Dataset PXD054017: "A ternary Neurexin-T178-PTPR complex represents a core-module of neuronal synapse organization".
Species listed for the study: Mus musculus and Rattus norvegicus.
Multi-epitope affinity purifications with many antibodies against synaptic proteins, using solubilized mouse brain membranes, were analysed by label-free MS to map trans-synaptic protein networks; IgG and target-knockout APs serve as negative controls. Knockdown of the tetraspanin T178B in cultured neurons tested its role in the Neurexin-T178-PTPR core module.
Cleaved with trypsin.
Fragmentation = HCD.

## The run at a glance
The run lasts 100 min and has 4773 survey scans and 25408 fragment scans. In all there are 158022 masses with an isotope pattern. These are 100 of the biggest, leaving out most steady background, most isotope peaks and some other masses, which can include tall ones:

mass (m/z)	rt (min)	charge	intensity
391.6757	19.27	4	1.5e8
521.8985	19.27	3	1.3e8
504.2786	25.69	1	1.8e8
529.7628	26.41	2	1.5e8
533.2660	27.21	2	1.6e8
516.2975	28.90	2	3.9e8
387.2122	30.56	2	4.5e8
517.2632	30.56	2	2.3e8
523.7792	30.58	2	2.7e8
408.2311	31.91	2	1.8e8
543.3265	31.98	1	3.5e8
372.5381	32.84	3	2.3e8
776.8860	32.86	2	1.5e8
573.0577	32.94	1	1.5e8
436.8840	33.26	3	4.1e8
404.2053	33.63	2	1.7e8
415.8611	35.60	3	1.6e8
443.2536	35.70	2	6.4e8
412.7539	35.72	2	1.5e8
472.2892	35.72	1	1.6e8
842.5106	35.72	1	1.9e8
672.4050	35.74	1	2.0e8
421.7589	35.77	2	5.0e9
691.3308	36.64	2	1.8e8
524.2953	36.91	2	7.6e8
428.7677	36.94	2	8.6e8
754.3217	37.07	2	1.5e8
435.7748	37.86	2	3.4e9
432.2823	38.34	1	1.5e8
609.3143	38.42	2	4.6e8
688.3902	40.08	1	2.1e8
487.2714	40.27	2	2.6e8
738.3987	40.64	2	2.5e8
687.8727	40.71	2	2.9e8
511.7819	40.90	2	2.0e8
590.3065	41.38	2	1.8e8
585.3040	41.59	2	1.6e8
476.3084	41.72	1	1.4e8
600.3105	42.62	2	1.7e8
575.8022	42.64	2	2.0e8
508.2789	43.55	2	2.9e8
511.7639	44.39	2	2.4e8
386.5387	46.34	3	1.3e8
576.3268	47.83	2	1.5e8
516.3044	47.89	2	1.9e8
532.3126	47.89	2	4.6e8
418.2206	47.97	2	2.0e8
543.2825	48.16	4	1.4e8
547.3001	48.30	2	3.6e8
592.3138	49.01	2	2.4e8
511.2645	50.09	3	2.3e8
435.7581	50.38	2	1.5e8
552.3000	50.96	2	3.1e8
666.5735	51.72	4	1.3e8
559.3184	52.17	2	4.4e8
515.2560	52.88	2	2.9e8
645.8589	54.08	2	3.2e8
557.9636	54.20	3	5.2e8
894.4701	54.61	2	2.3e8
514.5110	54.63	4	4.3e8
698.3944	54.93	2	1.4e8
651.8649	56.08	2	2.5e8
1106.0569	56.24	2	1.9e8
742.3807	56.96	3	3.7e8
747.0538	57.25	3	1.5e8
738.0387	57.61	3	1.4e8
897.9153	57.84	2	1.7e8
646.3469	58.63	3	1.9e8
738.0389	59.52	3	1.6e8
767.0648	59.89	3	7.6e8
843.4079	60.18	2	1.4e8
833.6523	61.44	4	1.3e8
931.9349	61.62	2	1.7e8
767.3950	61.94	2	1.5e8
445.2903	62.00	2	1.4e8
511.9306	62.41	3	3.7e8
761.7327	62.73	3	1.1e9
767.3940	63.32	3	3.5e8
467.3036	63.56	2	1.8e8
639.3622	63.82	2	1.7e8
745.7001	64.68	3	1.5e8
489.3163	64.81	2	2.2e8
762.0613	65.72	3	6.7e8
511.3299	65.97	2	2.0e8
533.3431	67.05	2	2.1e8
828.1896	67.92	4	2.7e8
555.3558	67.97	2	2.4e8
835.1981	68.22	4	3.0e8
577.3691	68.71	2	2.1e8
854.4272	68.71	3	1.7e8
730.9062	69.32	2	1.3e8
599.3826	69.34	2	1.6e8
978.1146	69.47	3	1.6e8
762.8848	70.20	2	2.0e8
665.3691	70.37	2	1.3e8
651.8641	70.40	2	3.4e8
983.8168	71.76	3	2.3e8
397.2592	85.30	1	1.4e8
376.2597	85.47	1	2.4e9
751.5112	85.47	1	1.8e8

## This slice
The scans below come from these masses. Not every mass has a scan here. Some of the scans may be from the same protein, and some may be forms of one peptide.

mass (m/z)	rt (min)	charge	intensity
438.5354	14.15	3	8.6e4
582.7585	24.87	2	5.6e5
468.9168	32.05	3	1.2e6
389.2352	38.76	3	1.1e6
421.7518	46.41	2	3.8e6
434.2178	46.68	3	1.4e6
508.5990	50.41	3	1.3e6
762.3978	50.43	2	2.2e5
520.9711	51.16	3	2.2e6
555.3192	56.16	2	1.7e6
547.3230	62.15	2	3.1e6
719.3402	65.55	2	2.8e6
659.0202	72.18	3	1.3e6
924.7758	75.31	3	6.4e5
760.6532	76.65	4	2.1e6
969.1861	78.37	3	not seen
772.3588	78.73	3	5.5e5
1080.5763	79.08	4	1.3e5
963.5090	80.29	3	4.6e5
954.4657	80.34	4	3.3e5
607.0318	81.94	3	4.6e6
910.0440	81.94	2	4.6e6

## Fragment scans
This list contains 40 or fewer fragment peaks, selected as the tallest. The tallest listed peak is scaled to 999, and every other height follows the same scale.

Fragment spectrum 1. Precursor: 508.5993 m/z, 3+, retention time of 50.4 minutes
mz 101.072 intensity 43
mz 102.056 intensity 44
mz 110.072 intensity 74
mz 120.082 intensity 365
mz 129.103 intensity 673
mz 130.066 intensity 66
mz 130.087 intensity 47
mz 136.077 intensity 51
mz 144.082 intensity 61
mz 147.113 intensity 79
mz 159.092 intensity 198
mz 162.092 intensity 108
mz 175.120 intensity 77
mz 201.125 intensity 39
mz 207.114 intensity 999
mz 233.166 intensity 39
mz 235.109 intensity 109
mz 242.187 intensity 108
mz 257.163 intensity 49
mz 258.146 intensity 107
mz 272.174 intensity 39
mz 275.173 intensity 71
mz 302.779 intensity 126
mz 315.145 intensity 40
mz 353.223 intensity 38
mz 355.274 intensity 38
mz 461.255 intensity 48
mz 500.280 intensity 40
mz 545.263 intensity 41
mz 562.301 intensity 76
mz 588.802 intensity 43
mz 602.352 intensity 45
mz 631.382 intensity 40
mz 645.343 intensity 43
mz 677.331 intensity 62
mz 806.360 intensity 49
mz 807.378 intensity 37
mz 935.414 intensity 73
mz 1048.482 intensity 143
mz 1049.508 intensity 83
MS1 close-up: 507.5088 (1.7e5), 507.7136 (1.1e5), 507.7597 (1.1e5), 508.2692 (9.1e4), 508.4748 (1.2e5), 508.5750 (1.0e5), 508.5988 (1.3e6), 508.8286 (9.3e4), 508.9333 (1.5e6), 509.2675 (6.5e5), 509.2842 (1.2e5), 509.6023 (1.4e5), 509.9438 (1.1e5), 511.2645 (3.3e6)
Potential peptides:
1. SFIKIEEDTWQK (0.99)
Annotated peaks:
101.072  imm(Q)
102.056  imm(E)
120.082  imm(F)
129.103  y1-H2O
130.087  y1-NH3
147.113  y1
159.092  imm(W)
207.114  a2
235.109  b2
242.187  int. IK
257.163  y2-H2O
258.146  y2-NH3
275.173  y2
315.145  int. WQ
355.274  int. IKI
461.255  y3
562.301  y4
588.802  y9^2
645.343  y10^2
677.331  y5
935.414  y7

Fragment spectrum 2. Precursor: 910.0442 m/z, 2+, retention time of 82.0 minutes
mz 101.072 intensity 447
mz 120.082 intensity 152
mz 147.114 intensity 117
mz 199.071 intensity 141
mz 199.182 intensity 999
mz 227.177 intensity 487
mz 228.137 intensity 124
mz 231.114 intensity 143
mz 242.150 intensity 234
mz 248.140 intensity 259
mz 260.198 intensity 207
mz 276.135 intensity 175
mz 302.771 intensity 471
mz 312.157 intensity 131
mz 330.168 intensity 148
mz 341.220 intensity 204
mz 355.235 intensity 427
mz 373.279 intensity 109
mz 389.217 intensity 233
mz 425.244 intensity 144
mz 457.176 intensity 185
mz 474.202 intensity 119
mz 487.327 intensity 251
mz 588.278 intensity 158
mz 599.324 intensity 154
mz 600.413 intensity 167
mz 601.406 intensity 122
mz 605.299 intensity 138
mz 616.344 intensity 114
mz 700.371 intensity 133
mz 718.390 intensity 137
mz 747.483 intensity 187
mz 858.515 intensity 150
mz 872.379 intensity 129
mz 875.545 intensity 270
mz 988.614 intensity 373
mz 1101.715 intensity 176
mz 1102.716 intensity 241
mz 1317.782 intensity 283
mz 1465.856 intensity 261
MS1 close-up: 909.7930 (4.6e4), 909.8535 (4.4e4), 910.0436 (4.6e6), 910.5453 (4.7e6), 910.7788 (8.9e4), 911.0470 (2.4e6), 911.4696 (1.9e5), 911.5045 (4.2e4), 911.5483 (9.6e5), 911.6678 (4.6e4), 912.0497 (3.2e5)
Potential peptides:
1. LIQFSEILQFLNILK (0.99)
Annotated peaks:
101.072  imm(Q)
120.082  imm(F)
147.114  y1
199.182  a2
227.177  b2
228.137  int. LN
242.150  int. IQ
248.140  int. QF-CO
260.198  y2
276.135  int. QF
312.157  int. SEI-H2O
330.168  int. SEI
341.220  int. LNI
355.235  b3
373.279  y3
487.327  y4
600.413  y5
700.371  b6-H2O
718.390  b6
747.483  y6
858.515  y7-NH3
875.545  y7
988.614  y8
1101.715  y9
1102.716  y9 M+1
1317.782  y11

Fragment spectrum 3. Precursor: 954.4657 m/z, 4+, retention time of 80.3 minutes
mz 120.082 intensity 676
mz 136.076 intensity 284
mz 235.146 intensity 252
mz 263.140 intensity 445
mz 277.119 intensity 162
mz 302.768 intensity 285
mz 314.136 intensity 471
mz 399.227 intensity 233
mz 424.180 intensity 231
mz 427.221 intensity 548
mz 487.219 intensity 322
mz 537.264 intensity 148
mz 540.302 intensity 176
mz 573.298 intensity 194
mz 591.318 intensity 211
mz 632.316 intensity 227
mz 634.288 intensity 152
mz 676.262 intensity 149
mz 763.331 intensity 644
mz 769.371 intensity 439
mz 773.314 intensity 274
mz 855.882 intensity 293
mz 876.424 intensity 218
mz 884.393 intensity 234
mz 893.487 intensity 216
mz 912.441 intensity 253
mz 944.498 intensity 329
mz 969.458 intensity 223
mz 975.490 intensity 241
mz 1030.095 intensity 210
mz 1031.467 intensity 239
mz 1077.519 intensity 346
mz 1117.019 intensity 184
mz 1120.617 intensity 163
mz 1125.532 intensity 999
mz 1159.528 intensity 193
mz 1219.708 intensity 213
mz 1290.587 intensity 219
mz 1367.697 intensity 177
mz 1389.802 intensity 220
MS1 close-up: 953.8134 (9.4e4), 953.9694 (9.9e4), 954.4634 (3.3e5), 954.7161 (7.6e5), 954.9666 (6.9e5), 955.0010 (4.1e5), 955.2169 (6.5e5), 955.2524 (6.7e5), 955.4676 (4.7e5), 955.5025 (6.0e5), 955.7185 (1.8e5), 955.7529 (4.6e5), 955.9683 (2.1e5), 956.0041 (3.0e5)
Potential peptides:
1. YVITNPPYEFELVPTDLIFC[+57.0215]LMQFDHNAGQSR (0.90)
Annotated peaks:
120.082  imm(F)
136.076  imm(Y)
235.146  a2
263.140  b2
277.119  int. EF
314.136  int. PTD
427.221  int. PTDL
487.219  int. PPYE
540.302  int. PTDLI
573.298  b5-H2O
591.318  b5
632.316  y6
634.288  int. PPYEF
763.331  int. PPYEFE
769.371  y7
855.882  y14^2
884.393  y8
1031.467  y9
1077.519  b9
1117.019  y19-NH3^2
1125.532  y19^2
1159.528  y10
1290.587  y11

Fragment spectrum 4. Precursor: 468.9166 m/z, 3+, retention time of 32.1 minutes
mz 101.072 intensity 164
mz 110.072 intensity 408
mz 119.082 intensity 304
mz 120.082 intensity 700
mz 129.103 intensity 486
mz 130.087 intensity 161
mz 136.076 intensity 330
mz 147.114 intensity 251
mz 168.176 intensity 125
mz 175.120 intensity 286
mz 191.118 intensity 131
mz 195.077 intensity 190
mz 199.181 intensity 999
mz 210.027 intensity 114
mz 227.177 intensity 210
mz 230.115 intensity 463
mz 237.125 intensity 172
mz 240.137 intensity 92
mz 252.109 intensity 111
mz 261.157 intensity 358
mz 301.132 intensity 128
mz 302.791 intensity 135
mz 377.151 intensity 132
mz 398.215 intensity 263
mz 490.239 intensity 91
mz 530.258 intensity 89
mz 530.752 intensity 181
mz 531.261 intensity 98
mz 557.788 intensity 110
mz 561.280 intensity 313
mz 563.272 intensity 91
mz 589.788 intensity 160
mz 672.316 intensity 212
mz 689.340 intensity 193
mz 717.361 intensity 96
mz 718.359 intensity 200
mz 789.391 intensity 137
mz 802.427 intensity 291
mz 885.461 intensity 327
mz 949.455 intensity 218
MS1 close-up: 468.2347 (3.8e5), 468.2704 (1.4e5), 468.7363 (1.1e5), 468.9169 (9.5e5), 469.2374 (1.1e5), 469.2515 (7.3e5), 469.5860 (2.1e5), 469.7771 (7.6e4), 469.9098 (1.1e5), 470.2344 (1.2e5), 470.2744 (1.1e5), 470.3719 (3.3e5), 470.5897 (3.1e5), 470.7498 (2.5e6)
Potential peptides:
1. IITQM[+15.9949]LQYHNK (0.99)
Annotated peaks:
101.072  imm(Q)
110.072  imm(H)
129.103  y1-H2O
130.087  y1-NH3
136.076  imm(Y)
147.114  y1
199.181  a2
227.177  b2
230.115  int. TQ
252.109  int. HN
261.157  y2
301.132  int. YH
377.151  int. TQM[+15.9949]
398.215  y3
490.239  int. ITQM[+15.9949]
530.752  y8-NH3^2
557.788  y9-CH4SO^2
561.280  y4
589.788  y9^2
672.316  y5-NH3
689.340  y5
802.427  y6
885.461  y7-CH4SO
949.455  y7

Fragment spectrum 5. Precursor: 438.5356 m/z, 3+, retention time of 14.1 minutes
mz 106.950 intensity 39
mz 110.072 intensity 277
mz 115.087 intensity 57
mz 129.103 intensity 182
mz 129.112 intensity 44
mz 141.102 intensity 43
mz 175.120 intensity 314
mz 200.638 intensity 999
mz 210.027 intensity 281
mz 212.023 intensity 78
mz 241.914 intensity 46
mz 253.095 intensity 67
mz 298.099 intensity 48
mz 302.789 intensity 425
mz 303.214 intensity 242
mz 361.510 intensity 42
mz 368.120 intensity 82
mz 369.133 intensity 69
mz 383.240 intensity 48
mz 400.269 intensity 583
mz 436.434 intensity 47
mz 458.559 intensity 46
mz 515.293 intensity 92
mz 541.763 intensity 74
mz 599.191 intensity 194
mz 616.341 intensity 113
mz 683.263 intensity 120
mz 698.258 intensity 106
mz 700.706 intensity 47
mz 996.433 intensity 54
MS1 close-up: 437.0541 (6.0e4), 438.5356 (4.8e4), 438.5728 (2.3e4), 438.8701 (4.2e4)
Potential peptides:
1. AC[+57.0215]HDDVTDPKR (0.99)
Annotated peaks:
110.072  imm(H)
129.112  imm(R)
175.120  y1
200.638  y3^2
253.095  int. HD
298.099  int. C[+57.0215]H
303.214  y2
361.510  y9^3
368.120  int. HDD
369.133  b3
383.240  y3-NH3
400.269  y3
515.293  y4
541.763  y9^2
599.191  b5
616.341  y5
698.258  b6

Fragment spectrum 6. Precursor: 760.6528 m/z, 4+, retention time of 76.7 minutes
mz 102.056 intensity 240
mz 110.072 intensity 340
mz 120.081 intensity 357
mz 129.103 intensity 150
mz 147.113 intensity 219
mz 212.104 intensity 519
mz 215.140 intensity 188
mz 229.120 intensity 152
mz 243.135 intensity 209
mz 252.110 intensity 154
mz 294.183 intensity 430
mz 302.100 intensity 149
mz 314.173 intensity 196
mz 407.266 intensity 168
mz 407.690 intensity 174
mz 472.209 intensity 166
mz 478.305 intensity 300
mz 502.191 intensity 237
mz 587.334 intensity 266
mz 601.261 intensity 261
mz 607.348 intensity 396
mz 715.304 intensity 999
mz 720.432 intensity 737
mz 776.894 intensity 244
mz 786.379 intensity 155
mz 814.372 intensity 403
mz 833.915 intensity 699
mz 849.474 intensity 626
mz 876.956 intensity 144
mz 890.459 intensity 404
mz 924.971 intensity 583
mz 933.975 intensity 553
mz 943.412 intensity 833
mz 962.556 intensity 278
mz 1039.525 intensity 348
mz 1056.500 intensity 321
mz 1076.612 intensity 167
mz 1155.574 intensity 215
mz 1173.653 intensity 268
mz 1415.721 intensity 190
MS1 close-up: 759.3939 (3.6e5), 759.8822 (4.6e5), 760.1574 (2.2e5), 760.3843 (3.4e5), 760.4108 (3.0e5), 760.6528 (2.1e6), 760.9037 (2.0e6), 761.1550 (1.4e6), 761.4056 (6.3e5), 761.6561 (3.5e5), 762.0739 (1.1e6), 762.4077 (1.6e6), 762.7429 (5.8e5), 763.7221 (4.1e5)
Potential peptides:
1. DRDDVNVEIVFLHNISPNLELEALFK (0.99)
Annotated peaks:
102.056  imm(E)
110.072  imm(H)
120.081  imm(F)
129.103  y1-H2O
147.113  y1
212.104  int. PN
215.140  int. EI-CO
229.120  int. VE
243.135  int. EI
252.110  int. HN
294.183  y2
314.173  int. LEA
407.266  y3
407.690  b7^2
472.209  b8^2
478.305  y4
502.191  b4
587.334  y10^2
601.261  b5
607.348  y5
715.304  b6
720.432  y6
776.894  b13^2
786.379  a7
814.372  b7
833.915  b14^2
849.474  y7
890.459  b15^2
924.971  b16-H2O^2
933.975  b16^2
943.412  b8
962.556  y8
1039.525  b18^2
1056.500  b9
1076.612  y9
1155.574  b10
1173.653  y10
1415.721  b12

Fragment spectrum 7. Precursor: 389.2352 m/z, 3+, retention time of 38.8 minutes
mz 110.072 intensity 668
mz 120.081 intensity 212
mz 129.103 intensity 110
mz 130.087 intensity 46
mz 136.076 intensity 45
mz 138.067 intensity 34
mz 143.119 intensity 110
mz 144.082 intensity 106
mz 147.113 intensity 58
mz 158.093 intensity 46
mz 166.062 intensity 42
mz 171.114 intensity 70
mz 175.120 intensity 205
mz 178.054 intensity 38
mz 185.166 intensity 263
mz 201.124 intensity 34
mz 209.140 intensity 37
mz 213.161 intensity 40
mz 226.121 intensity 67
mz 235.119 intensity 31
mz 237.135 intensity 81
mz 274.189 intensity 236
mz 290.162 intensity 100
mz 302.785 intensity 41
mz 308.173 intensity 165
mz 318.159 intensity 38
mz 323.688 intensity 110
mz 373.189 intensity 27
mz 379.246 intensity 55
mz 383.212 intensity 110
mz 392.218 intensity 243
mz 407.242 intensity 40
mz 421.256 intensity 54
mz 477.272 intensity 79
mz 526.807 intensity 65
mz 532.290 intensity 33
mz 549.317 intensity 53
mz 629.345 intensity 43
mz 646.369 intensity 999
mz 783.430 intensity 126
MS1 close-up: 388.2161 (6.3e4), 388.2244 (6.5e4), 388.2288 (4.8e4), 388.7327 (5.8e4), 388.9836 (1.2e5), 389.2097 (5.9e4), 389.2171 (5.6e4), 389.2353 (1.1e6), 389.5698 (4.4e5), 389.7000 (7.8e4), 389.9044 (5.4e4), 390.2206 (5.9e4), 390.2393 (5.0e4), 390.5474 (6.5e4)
Potential peptides:
1. IVAVHPQFVR (0.99)
Annotated peaks:
110.072  imm(H)
120.081  imm(F)
143.119  int. VA-CO
158.093  y1-NH3
171.114  int. VA
175.120  y1
185.166  a2
209.140  int. VH-CO
213.161  b2
226.121  int. PQ
235.119  int. HP
237.135  int. VH
274.189  y2
308.173  int. AVH
323.688  y5^2
373.189  int. PQF
392.218  y6^2
407.242  int. VAVH
421.256  y3
477.272  y8^2
526.807  y9^2
532.290  y4-NH3
549.317  y4
629.345  y5-NH3
646.369  y5
783.430  y6

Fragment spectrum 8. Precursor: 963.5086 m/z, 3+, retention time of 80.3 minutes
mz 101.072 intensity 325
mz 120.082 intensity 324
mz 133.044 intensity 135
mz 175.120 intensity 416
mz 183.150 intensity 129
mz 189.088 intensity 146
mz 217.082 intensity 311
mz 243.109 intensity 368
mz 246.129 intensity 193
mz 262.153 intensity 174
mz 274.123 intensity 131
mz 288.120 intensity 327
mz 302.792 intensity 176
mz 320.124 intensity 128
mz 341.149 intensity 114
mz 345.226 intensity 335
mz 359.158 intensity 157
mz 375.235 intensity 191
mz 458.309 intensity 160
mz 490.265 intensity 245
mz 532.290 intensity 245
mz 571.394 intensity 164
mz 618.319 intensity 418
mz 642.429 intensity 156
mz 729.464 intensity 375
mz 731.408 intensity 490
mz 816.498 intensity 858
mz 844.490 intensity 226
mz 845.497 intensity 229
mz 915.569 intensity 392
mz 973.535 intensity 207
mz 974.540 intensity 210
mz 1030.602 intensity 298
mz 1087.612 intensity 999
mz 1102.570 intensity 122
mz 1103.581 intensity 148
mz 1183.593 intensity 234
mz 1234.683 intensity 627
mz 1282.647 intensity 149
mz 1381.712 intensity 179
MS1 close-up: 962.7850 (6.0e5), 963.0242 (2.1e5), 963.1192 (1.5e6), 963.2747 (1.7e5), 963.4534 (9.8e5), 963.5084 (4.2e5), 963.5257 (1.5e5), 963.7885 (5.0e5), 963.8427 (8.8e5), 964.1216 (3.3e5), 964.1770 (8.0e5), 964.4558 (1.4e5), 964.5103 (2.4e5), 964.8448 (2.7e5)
Potential peptides:
1. SEAAMTVLSGHVVVC[+57.0215]IFGDVSSALIGLR (0.99)
Annotated peaks:
120.082  imm(F)
133.044  imm(C(cam))
175.120  y1
189.088  a2
217.082  b2
246.129  int. C[+57.0215]I-CO
274.123  int. C[+57.0215]I
288.120  b3
320.124  int. FGD
341.149  b4-H2O
345.226  y3
359.158  b4
458.309  y4
571.394  y5
642.429  y6
729.464  y7
816.498  y8
915.569  y9
1030.602  y10
1087.612  y11
1183.593  b12
1234.683  y12
1282.647  b13
1381.712  b14

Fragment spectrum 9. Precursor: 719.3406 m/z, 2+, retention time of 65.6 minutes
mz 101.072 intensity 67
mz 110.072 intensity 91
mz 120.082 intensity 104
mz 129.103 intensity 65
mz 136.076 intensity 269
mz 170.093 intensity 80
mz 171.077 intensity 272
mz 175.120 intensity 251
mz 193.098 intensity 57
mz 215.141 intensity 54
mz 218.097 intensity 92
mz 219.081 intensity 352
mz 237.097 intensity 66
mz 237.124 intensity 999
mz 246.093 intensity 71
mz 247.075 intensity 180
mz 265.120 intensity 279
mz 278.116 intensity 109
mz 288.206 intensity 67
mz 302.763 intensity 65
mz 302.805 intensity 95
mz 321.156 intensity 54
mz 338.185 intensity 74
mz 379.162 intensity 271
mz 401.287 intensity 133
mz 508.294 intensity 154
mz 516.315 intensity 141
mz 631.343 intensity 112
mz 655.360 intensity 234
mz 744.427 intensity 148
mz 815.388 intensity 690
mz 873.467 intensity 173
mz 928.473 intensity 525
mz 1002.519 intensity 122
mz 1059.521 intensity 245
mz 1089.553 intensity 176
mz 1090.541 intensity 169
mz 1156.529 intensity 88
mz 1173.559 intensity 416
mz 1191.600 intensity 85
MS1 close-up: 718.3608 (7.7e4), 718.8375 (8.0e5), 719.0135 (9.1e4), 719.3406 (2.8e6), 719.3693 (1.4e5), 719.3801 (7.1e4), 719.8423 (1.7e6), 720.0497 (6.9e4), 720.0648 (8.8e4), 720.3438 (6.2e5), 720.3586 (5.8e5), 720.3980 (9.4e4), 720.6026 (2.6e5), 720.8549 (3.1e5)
Potential peptides:
1. TYNMLC[+57.0215]FGIYR (0.99)
Annotated peaks:
120.082  imm(F)
136.076  imm(Y)
175.120  y1
218.097  int. NM-CO
237.124  a2
246.093  int. NM
265.120  b2
278.116  int. YN
321.156  y2-NH3
338.185  y2
379.162  b3
508.294  y4
655.360  y5
815.388  y6
928.473  y7
1059.521  y8
1156.529  y9-NH3
1173.559  y9

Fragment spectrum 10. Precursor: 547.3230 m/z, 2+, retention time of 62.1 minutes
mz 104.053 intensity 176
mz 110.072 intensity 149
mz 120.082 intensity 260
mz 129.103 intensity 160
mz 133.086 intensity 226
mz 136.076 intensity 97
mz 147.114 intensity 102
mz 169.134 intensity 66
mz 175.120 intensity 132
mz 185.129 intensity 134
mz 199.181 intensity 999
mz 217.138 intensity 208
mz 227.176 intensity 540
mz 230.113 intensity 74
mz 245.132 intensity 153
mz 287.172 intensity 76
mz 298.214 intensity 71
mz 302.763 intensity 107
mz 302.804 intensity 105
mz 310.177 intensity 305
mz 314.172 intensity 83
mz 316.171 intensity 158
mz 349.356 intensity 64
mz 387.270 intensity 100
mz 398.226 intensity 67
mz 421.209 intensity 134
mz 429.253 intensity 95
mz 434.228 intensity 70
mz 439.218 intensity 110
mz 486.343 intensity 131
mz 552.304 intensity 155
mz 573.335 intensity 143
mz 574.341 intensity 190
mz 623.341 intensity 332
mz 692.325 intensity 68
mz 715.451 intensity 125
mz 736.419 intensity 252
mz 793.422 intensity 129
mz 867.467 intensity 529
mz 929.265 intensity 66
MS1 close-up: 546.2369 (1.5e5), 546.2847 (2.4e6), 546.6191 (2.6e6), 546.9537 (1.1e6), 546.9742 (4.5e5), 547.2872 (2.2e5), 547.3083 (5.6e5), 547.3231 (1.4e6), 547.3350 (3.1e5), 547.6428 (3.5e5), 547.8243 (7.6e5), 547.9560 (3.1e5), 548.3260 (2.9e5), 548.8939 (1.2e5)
Potential peptides:
1. LLMIAIEYK (0.99)
Annotated peaks:
104.053  imm(M)
129.103  y1-H2O
136.076  imm(Y)
147.114  y1
185.129  int. IA
199.181  a2
217.138  int. LM-CO
227.176  b2
245.132  int. LM
298.214  int. IAI
310.177  y2
314.172  int. AIE
316.171  int. MIA
421.209  y3-H2O
429.253  int. LMIA
439.218  y3
552.304  y4
623.341  y5
736.419  y6
867.467  y7

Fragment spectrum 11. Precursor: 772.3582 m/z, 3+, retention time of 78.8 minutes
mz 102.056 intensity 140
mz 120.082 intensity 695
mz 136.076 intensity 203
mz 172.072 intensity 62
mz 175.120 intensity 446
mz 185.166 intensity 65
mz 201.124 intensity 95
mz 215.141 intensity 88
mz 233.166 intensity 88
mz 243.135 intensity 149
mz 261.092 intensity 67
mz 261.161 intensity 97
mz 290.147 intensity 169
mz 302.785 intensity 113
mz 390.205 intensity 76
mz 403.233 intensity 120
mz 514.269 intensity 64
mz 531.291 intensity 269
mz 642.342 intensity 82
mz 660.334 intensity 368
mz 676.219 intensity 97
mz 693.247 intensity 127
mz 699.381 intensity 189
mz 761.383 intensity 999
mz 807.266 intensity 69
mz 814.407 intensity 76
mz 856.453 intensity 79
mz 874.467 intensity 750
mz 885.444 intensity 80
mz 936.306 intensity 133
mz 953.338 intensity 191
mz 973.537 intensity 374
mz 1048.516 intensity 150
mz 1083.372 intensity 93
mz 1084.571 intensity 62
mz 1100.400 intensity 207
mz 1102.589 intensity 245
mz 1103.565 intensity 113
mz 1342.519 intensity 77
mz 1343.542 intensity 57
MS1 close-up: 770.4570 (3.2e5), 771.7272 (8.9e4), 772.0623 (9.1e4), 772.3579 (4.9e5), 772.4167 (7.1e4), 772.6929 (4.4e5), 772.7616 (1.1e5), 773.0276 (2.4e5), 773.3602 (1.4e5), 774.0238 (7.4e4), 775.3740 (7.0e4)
Potential peptides:
1. NGDENYMEFLEVLTEQLDR (0.99)
Annotated peaks:
102.056  imm(E)
120.082  imm(F)
136.076  imm(Y)
172.072  b2
175.120  y1
215.141  int. LT
233.166  int. FL-CO
243.135  int. LE
261.092  int. ME
261.161  int. FL
290.147  y2
390.205  int. EFL
403.233  y3
514.269  y4-NH3
531.291  y4
660.334  y5
676.219  b6-NH3
693.247  b6
761.383  y6
807.266  b7-NH3
856.453  y7-H2O
874.467  y7
936.306  b8-NH3
953.338  b8
973.537  y8
1083.372  b9-NH3
1084.571  y9-H2O
1100.400  b9
1102.589  y9
1342.519  b11
Further peaks fit a co-eluting peptide: TAAFLLPILSQIYADGPGEALR, charge 3, m/z 772.76; its peaks: y7 699.381, y8 814.407, y9 885.444, y10 1048.516

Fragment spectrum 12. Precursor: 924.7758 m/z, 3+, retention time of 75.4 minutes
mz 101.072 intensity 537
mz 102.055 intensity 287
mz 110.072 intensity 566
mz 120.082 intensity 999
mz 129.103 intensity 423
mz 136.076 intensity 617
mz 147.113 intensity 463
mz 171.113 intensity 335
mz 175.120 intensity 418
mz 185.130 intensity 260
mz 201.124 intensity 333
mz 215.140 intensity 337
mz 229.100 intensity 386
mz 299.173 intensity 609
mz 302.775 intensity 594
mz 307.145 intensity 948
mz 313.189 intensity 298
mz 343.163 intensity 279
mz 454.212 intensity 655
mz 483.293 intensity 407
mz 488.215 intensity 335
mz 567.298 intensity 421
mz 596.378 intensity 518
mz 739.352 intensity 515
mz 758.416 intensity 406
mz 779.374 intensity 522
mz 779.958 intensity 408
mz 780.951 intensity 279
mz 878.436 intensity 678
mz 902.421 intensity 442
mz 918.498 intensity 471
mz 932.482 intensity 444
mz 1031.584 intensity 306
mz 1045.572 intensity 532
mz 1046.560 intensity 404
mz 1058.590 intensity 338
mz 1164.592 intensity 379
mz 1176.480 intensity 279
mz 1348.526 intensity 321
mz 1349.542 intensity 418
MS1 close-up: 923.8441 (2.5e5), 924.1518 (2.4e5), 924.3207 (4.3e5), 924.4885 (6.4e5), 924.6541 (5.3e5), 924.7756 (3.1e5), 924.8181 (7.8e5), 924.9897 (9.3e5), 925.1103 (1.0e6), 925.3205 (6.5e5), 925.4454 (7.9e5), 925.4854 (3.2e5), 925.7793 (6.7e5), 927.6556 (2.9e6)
Potential peptides:
1. VAQLALLDGPFADLGDGGC[+57.0215]YGDLFC[+57.0215]K (0.90)
Annotated peaks:
101.072  imm(Q)
120.082  imm(F)
129.103  y1-H2O
136.076  imm(Y)
147.113  y1
171.113  b2
185.130  int. LA
299.173  b3
307.145  y2
313.189  int. AQL
343.163  int. LGDG
454.212  y3
483.293  b5
567.298  y4
596.378  b6
739.352  y6
902.421  y7
1176.480  y10
1348.526  y12

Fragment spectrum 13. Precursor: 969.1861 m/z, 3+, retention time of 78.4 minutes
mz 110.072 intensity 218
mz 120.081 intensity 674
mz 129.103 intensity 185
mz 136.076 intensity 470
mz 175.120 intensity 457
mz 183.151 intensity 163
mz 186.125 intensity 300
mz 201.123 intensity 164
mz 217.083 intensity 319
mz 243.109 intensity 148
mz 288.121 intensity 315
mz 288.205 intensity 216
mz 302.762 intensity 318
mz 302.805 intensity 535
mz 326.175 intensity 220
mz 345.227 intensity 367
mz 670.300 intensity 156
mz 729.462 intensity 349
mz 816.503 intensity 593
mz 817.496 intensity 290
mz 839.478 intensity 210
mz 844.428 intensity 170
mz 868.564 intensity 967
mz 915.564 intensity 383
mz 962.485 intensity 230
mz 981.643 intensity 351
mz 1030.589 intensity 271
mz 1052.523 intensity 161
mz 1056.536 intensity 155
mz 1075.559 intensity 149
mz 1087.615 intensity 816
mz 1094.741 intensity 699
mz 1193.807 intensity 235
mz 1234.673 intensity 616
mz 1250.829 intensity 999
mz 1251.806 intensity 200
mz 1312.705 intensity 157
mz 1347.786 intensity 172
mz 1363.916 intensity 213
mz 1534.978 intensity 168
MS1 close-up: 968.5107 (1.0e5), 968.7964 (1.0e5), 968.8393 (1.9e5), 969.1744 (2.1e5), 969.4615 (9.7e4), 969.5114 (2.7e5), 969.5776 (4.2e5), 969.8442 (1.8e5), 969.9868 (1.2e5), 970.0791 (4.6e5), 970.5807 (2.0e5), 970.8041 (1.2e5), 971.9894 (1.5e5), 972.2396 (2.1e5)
Potential peptides:
1. SEAAM[+15.9949]TVLSGHVVVC[+57.0215]IFGDVSSALIGLR with an M+1 precursor (0.90)
Annotated peaks:
110.072  imm(H)
120.081  imm(F)
175.120  y1
201.123  int. TV
217.083  b2
288.121  b3
288.205  y2
345.227  y3
729.462  y7
816.503  y8
915.564  y9
1030.589  y10
1087.615  y11
1234.673  y12
1347.786  y13

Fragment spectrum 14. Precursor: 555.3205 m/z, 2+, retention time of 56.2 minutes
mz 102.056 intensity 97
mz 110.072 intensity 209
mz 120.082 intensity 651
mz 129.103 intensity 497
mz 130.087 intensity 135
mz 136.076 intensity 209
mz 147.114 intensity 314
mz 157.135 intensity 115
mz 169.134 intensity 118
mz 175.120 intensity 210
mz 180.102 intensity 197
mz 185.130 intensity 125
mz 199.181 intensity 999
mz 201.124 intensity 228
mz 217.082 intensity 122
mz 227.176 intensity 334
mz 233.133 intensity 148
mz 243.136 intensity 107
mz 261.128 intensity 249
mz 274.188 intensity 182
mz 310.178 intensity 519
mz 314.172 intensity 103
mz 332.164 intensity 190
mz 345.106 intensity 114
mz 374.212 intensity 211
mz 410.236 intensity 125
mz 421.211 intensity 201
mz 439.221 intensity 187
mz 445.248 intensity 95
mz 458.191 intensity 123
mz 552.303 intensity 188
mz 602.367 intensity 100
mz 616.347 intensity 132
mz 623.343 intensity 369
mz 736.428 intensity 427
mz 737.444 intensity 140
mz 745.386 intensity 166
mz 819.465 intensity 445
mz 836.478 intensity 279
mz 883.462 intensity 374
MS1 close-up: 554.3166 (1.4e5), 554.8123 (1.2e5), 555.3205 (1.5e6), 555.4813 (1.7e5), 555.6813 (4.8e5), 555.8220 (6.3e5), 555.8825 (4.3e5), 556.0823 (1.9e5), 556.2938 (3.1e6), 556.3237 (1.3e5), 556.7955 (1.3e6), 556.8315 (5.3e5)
Compared with scan 10, this peptide measures about 16.00 Da heavier. Recurring here: scan 10's b2, y1, y2, y3, y4, y5 and y6. Moved by the same mass: that scan's y7 to 883.462.
Potential peptides:
1. LLM[+15.9949]IAIEYK (0.99)
Annotated peaks:
102.056  imm(E)
129.103  y1-H2O
130.087  y1-NH3
136.076  imm(Y)
147.114  y1
157.135  int. IA-CO
185.130  int. IA
199.181  a2
227.176  b2
233.133  int. LM[+15.9949]-CO
243.136  int. IE
261.128  int. LM[+15.9949]
310.178  y2
314.172  int. AIE
332.164  int. M[+15.9949]IA
374.212  b3
421.211  y3-H2O
439.221  y3
445.248  int. LM[+15.9949]IA
552.303  y4
623.343  y5
736.428  y6
819.465  y7-CH4SO
883.462  y7

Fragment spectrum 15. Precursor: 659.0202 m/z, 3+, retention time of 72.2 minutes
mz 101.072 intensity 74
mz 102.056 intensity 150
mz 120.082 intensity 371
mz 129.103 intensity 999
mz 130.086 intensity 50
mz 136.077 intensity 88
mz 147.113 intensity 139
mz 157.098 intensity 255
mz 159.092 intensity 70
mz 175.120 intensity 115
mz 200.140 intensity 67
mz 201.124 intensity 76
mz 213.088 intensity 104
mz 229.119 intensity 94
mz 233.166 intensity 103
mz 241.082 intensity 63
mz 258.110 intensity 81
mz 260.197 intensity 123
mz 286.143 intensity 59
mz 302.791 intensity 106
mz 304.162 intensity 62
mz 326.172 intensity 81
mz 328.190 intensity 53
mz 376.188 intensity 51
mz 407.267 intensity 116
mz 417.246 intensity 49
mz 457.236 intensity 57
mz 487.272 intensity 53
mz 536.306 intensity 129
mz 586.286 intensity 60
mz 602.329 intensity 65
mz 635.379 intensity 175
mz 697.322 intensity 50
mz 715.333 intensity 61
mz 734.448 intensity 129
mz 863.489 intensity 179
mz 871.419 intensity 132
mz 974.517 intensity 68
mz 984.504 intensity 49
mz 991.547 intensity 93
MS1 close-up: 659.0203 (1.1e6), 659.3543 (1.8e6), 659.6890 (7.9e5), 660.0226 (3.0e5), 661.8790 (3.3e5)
Potential peptides:
1. GVEEAKQELQEVVEFLK (0.99)
Annotated peaks:
101.072  imm(Q)
102.056  imm(E)
120.082  imm(F)
129.103  a2
130.086  y1-NH3
147.113  y1
157.098  b2
200.140  int. AK
201.124  int. VE-CO
229.119  int. VE
258.110  int. QE
260.197  y2
286.143  b3
328.190  int. EVV
376.188  int. VEF
407.267  y3
487.272  y8-H2O^2
536.306  y4
635.379  y5
734.448  y6
863.489  y7
871.419  b8
974.517  y8-NH3
984.504  b9
991.547  y8

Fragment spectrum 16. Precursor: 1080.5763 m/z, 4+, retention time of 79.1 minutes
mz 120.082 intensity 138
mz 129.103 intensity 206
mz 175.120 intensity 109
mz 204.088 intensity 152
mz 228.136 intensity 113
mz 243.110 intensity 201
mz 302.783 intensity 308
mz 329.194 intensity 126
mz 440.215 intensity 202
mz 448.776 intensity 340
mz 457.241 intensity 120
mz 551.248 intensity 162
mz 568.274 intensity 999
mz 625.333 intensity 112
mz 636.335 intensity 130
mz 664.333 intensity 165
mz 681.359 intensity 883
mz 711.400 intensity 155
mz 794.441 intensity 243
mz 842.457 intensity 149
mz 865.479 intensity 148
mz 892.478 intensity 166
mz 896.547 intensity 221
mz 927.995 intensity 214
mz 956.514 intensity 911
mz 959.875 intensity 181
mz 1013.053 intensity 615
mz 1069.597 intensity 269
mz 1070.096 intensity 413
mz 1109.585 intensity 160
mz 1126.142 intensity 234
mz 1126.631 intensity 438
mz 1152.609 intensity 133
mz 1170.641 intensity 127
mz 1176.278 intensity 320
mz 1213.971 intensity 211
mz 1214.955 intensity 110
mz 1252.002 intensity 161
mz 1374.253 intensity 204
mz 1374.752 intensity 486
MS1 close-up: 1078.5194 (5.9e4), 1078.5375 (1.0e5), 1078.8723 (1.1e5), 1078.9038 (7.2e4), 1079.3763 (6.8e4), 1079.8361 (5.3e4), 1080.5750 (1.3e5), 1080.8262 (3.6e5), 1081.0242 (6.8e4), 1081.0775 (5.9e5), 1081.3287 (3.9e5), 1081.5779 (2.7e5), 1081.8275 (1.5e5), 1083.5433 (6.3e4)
Potential peptides:
1. [-17.0265]-QTINQLLAEMDGFKPNEGVIIIGATNFPEALDNALIRPGR (0.90)
Annotated peaks:
120.082  imm(F)
175.120  y1
228.136  int. IN
243.110  int. NQ
329.194  y3
440.215  b4
448.776  y8^2
457.241  int. TINQ
551.248  b5-NH3
568.274  b5
664.333  b6-NH3
681.359  b6
711.400  y13^2
794.441  b7
865.479  b8
892.478  y16^2
896.547  y8
927.995  y17^2
956.514  y18^2
1013.053  y19^2
1069.597  y20^2
1070.096  y20^2 M+1
1126.142  y21^2
1374.253  y26^2
1374.752  y26^2 M+1

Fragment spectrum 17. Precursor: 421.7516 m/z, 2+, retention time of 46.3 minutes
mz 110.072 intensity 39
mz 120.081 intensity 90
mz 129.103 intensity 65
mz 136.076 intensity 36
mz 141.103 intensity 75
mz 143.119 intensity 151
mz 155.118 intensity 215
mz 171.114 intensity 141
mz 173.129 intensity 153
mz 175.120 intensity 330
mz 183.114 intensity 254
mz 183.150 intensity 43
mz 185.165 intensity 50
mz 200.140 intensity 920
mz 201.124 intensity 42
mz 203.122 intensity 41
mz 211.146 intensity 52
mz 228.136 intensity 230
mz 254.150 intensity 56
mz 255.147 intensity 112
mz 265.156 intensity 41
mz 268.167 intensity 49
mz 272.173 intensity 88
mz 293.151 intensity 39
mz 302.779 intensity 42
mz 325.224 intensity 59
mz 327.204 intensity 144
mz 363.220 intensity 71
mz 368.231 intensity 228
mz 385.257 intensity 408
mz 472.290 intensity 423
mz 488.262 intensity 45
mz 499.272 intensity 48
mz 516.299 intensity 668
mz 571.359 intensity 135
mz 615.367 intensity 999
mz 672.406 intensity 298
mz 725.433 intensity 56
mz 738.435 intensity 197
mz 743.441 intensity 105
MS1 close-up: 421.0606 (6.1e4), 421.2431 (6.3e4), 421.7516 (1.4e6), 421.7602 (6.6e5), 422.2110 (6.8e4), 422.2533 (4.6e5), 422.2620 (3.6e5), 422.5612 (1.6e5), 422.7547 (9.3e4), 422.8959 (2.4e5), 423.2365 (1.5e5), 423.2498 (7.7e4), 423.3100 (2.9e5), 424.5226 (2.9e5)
Potential peptides:
1. NLVMPLR (0.95)
Annotated peaks:
175.120  y1
183.150  int. PL-CO
200.140  a2
211.146  int. PL
228.136  b2
327.204  b3
368.231  y3-NH3
385.257  y3
499.272  y4-NH3
516.299  y4
615.367  y5

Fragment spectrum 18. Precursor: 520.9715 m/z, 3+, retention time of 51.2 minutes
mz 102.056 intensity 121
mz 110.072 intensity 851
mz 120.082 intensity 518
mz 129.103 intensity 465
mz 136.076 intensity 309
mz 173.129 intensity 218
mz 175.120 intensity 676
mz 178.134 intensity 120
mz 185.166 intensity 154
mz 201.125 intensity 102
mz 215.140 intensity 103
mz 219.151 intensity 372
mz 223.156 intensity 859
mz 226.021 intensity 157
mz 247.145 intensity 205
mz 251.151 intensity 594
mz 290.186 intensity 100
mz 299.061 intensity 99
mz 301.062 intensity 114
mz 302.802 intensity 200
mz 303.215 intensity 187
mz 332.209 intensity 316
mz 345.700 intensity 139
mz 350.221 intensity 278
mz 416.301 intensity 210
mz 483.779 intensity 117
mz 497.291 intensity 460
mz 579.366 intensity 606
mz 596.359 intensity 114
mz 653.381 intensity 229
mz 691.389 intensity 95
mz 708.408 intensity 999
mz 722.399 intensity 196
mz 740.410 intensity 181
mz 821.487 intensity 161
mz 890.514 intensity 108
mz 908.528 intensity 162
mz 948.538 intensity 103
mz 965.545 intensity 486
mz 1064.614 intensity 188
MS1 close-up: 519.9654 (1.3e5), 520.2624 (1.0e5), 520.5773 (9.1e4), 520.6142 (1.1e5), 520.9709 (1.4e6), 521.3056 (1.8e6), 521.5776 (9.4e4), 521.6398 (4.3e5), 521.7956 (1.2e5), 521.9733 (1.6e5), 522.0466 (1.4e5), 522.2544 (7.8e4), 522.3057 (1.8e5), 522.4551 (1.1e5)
Potential peptides:
1. HIVFVGSIEYLKR (0.99)
Annotated peaks:
102.056  imm(E)
110.072  imm(H)
120.082  imm(F)
136.076  imm(Y)
173.129  int. SI-CO
175.120  y1
201.125  int. SI
219.151  int. VF-CO
223.156  a2
247.145  int. VF
251.151  b2
290.186  y4^2
303.215  y2
332.209  b3-H2O
345.700  y5-H2O^2
350.221  b3
416.301  y3
497.291  b4
579.366  y4
596.359  b5
653.381  b6
691.389  y5-NH3
708.408  y5
722.399  b7-H2O
740.410  b7
821.487  y6
890.514  y7-H2O
908.528  y7
965.545  y8
1064.614  y9

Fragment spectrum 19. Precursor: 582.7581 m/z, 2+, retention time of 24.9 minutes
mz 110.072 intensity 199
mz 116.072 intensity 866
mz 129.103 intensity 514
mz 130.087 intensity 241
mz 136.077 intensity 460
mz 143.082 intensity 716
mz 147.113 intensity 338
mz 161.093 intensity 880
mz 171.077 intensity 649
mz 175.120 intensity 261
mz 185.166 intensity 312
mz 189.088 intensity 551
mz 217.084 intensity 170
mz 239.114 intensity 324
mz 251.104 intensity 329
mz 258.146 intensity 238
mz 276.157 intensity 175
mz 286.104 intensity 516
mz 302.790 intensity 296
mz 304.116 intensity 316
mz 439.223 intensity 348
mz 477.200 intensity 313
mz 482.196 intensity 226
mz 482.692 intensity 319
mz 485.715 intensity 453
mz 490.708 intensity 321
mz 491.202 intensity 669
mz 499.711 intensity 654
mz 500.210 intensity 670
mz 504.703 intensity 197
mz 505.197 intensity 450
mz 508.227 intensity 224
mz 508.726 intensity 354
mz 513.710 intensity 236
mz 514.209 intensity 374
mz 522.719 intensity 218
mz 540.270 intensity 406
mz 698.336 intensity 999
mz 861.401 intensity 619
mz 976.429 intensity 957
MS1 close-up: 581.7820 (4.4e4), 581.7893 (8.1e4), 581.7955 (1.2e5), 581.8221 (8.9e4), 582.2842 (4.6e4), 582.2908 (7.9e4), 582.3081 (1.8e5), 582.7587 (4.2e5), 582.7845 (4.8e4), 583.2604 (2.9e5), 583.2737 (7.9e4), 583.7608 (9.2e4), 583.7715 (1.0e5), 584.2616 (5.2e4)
Potential peptides:
1. STDYGTTYEK (0.99)
Annotated peaks:
129.103  y1-H2O
130.087  y1-NH3
136.077  imm(Y)
147.113  y1
161.093  a2
171.077  b2-H2O
189.088  b2
217.084  int. TD
258.146  y2-H2O
276.157  y2
286.104  b3-H2O
304.116  b3
439.223  y3
540.270  y4
698.336  y6
861.401  y7
976.429  y8

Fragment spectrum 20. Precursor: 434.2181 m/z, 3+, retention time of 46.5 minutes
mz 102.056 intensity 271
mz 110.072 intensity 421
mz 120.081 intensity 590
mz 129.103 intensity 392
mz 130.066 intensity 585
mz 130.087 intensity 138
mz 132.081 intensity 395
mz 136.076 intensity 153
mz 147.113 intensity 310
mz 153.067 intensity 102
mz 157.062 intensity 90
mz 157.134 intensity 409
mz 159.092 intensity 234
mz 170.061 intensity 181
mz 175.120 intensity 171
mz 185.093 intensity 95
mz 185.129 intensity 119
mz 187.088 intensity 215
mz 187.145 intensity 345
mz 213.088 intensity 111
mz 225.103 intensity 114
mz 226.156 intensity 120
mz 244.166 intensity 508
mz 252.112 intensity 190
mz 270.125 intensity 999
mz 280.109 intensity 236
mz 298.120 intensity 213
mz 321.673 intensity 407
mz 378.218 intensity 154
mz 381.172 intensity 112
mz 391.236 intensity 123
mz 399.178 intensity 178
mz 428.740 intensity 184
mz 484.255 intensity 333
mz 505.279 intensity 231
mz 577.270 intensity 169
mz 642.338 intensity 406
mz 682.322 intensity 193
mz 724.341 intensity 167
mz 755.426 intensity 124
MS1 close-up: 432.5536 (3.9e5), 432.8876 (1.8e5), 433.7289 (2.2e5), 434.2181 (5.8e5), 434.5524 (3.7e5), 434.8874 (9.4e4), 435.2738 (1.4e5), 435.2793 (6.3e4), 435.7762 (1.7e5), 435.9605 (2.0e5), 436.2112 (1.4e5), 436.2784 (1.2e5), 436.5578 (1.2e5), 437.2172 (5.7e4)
Potential peptides:
1. EWETLHNFPK (0.99)
Annotated peaks:
102.056  a1
110.072  imm(H)
120.081  imm(F)
129.103  y1-H2O
130.087  y1-NH3
147.113  y1
159.092  imm(W)
226.156  y2-H2O
244.166  y2
252.112  int. HN
298.120  b2-H2O
321.673  y5^2
378.218  y6^2
391.236  y3
399.178  int. HNF
428.740  y7^2
484.255  y8-H2O^2
505.279  y4
642.338  y5
755.426  y6

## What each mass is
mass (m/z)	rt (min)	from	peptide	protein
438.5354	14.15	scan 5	AC[+57.0215]HDDVTDPKR	Kcnma1
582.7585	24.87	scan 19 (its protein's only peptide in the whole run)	STDYGTTYEK	Sorcs1 (rests on one peptide)
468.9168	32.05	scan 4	IITQM[+15.9949]LQYHNK	Kcnma1
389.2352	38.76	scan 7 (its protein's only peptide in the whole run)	IVAVHPQFVR	Vps41 (rests on one peptide)
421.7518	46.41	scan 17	NLVMPLR	Kcnma1
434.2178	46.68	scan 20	EWETLHNFPK	Kcnma1
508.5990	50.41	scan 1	SFIKIEEDTWQK	Kcnma1
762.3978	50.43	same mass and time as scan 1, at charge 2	SFIKIEEDTWQK	Kcnma1
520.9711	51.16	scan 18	HIVFVGSIEYLKR	Kcnma1
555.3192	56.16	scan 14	LLM[+15.9949]IAIEYK	Kcnma1
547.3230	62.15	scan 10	LLMIAIEYK	Kcnma1
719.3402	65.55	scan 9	TYNMLC[+57.0215]FGIYR	Kcnma1
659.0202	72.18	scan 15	GVEEAKQELQEVVEFLK	Yme1l1
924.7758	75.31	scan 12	VAQLALLDGPFADLGDGGC[+57.0215]YGDLFC[+57.0215]K	Kcnma1
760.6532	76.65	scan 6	DRDDVNVEIVFLHNISPNLELEALFK	Kcnma1
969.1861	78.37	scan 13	SEAAM[+15.9949]TVLSGHVVVC[+57.0215]IFGDVSSALIGLR with an M+1 precursor	Kcnma1
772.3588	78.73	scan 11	NGDENYMEFLEVLTEQLDR	Slc12a5
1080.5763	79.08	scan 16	[-17.0265]-QTINQLLAEMDGFKPNEGVIIIGATNFPEALDNALIRPGR	Yme1l1
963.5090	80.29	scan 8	SEAAMTVLSGHVVVC[+57.0215]IFGDVSSALIGLR	Kcnma1
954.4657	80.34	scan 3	YVITNPPYEFELVPTDLIFC[+57.0215]LMQFDHNAGQSR	Kcnma1
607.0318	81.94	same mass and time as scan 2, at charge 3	LIQFSEILQFLNILK	Kcnma1
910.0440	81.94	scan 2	LIQFSEILQFLNILK	Kcnma1

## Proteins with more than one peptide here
- Scans 1, 2, 3, 4, 5, 6, 8, 9, 10, 12, 13, 14, 17, 18 and 20: 13 peptides of Calcium-activated potassium channel subunit alpha-1 (Kcnma1, Q08460, Mus musculus). These scans cover residues 279-293, 432-457, 521-531, 580-591, 628-636, 683-693, 777-811, 822-844, 1073-1098, 1102-1112 and 1128-1159 of its 1209 residues.
- Scans 15 and 16: 2 peptides of ATP-dependent zinc metalloprotease YME1L1 (Yme1l1, O88967, Mus musculus). These scans cover residues 285-301 and 400-439 of its 715 residues.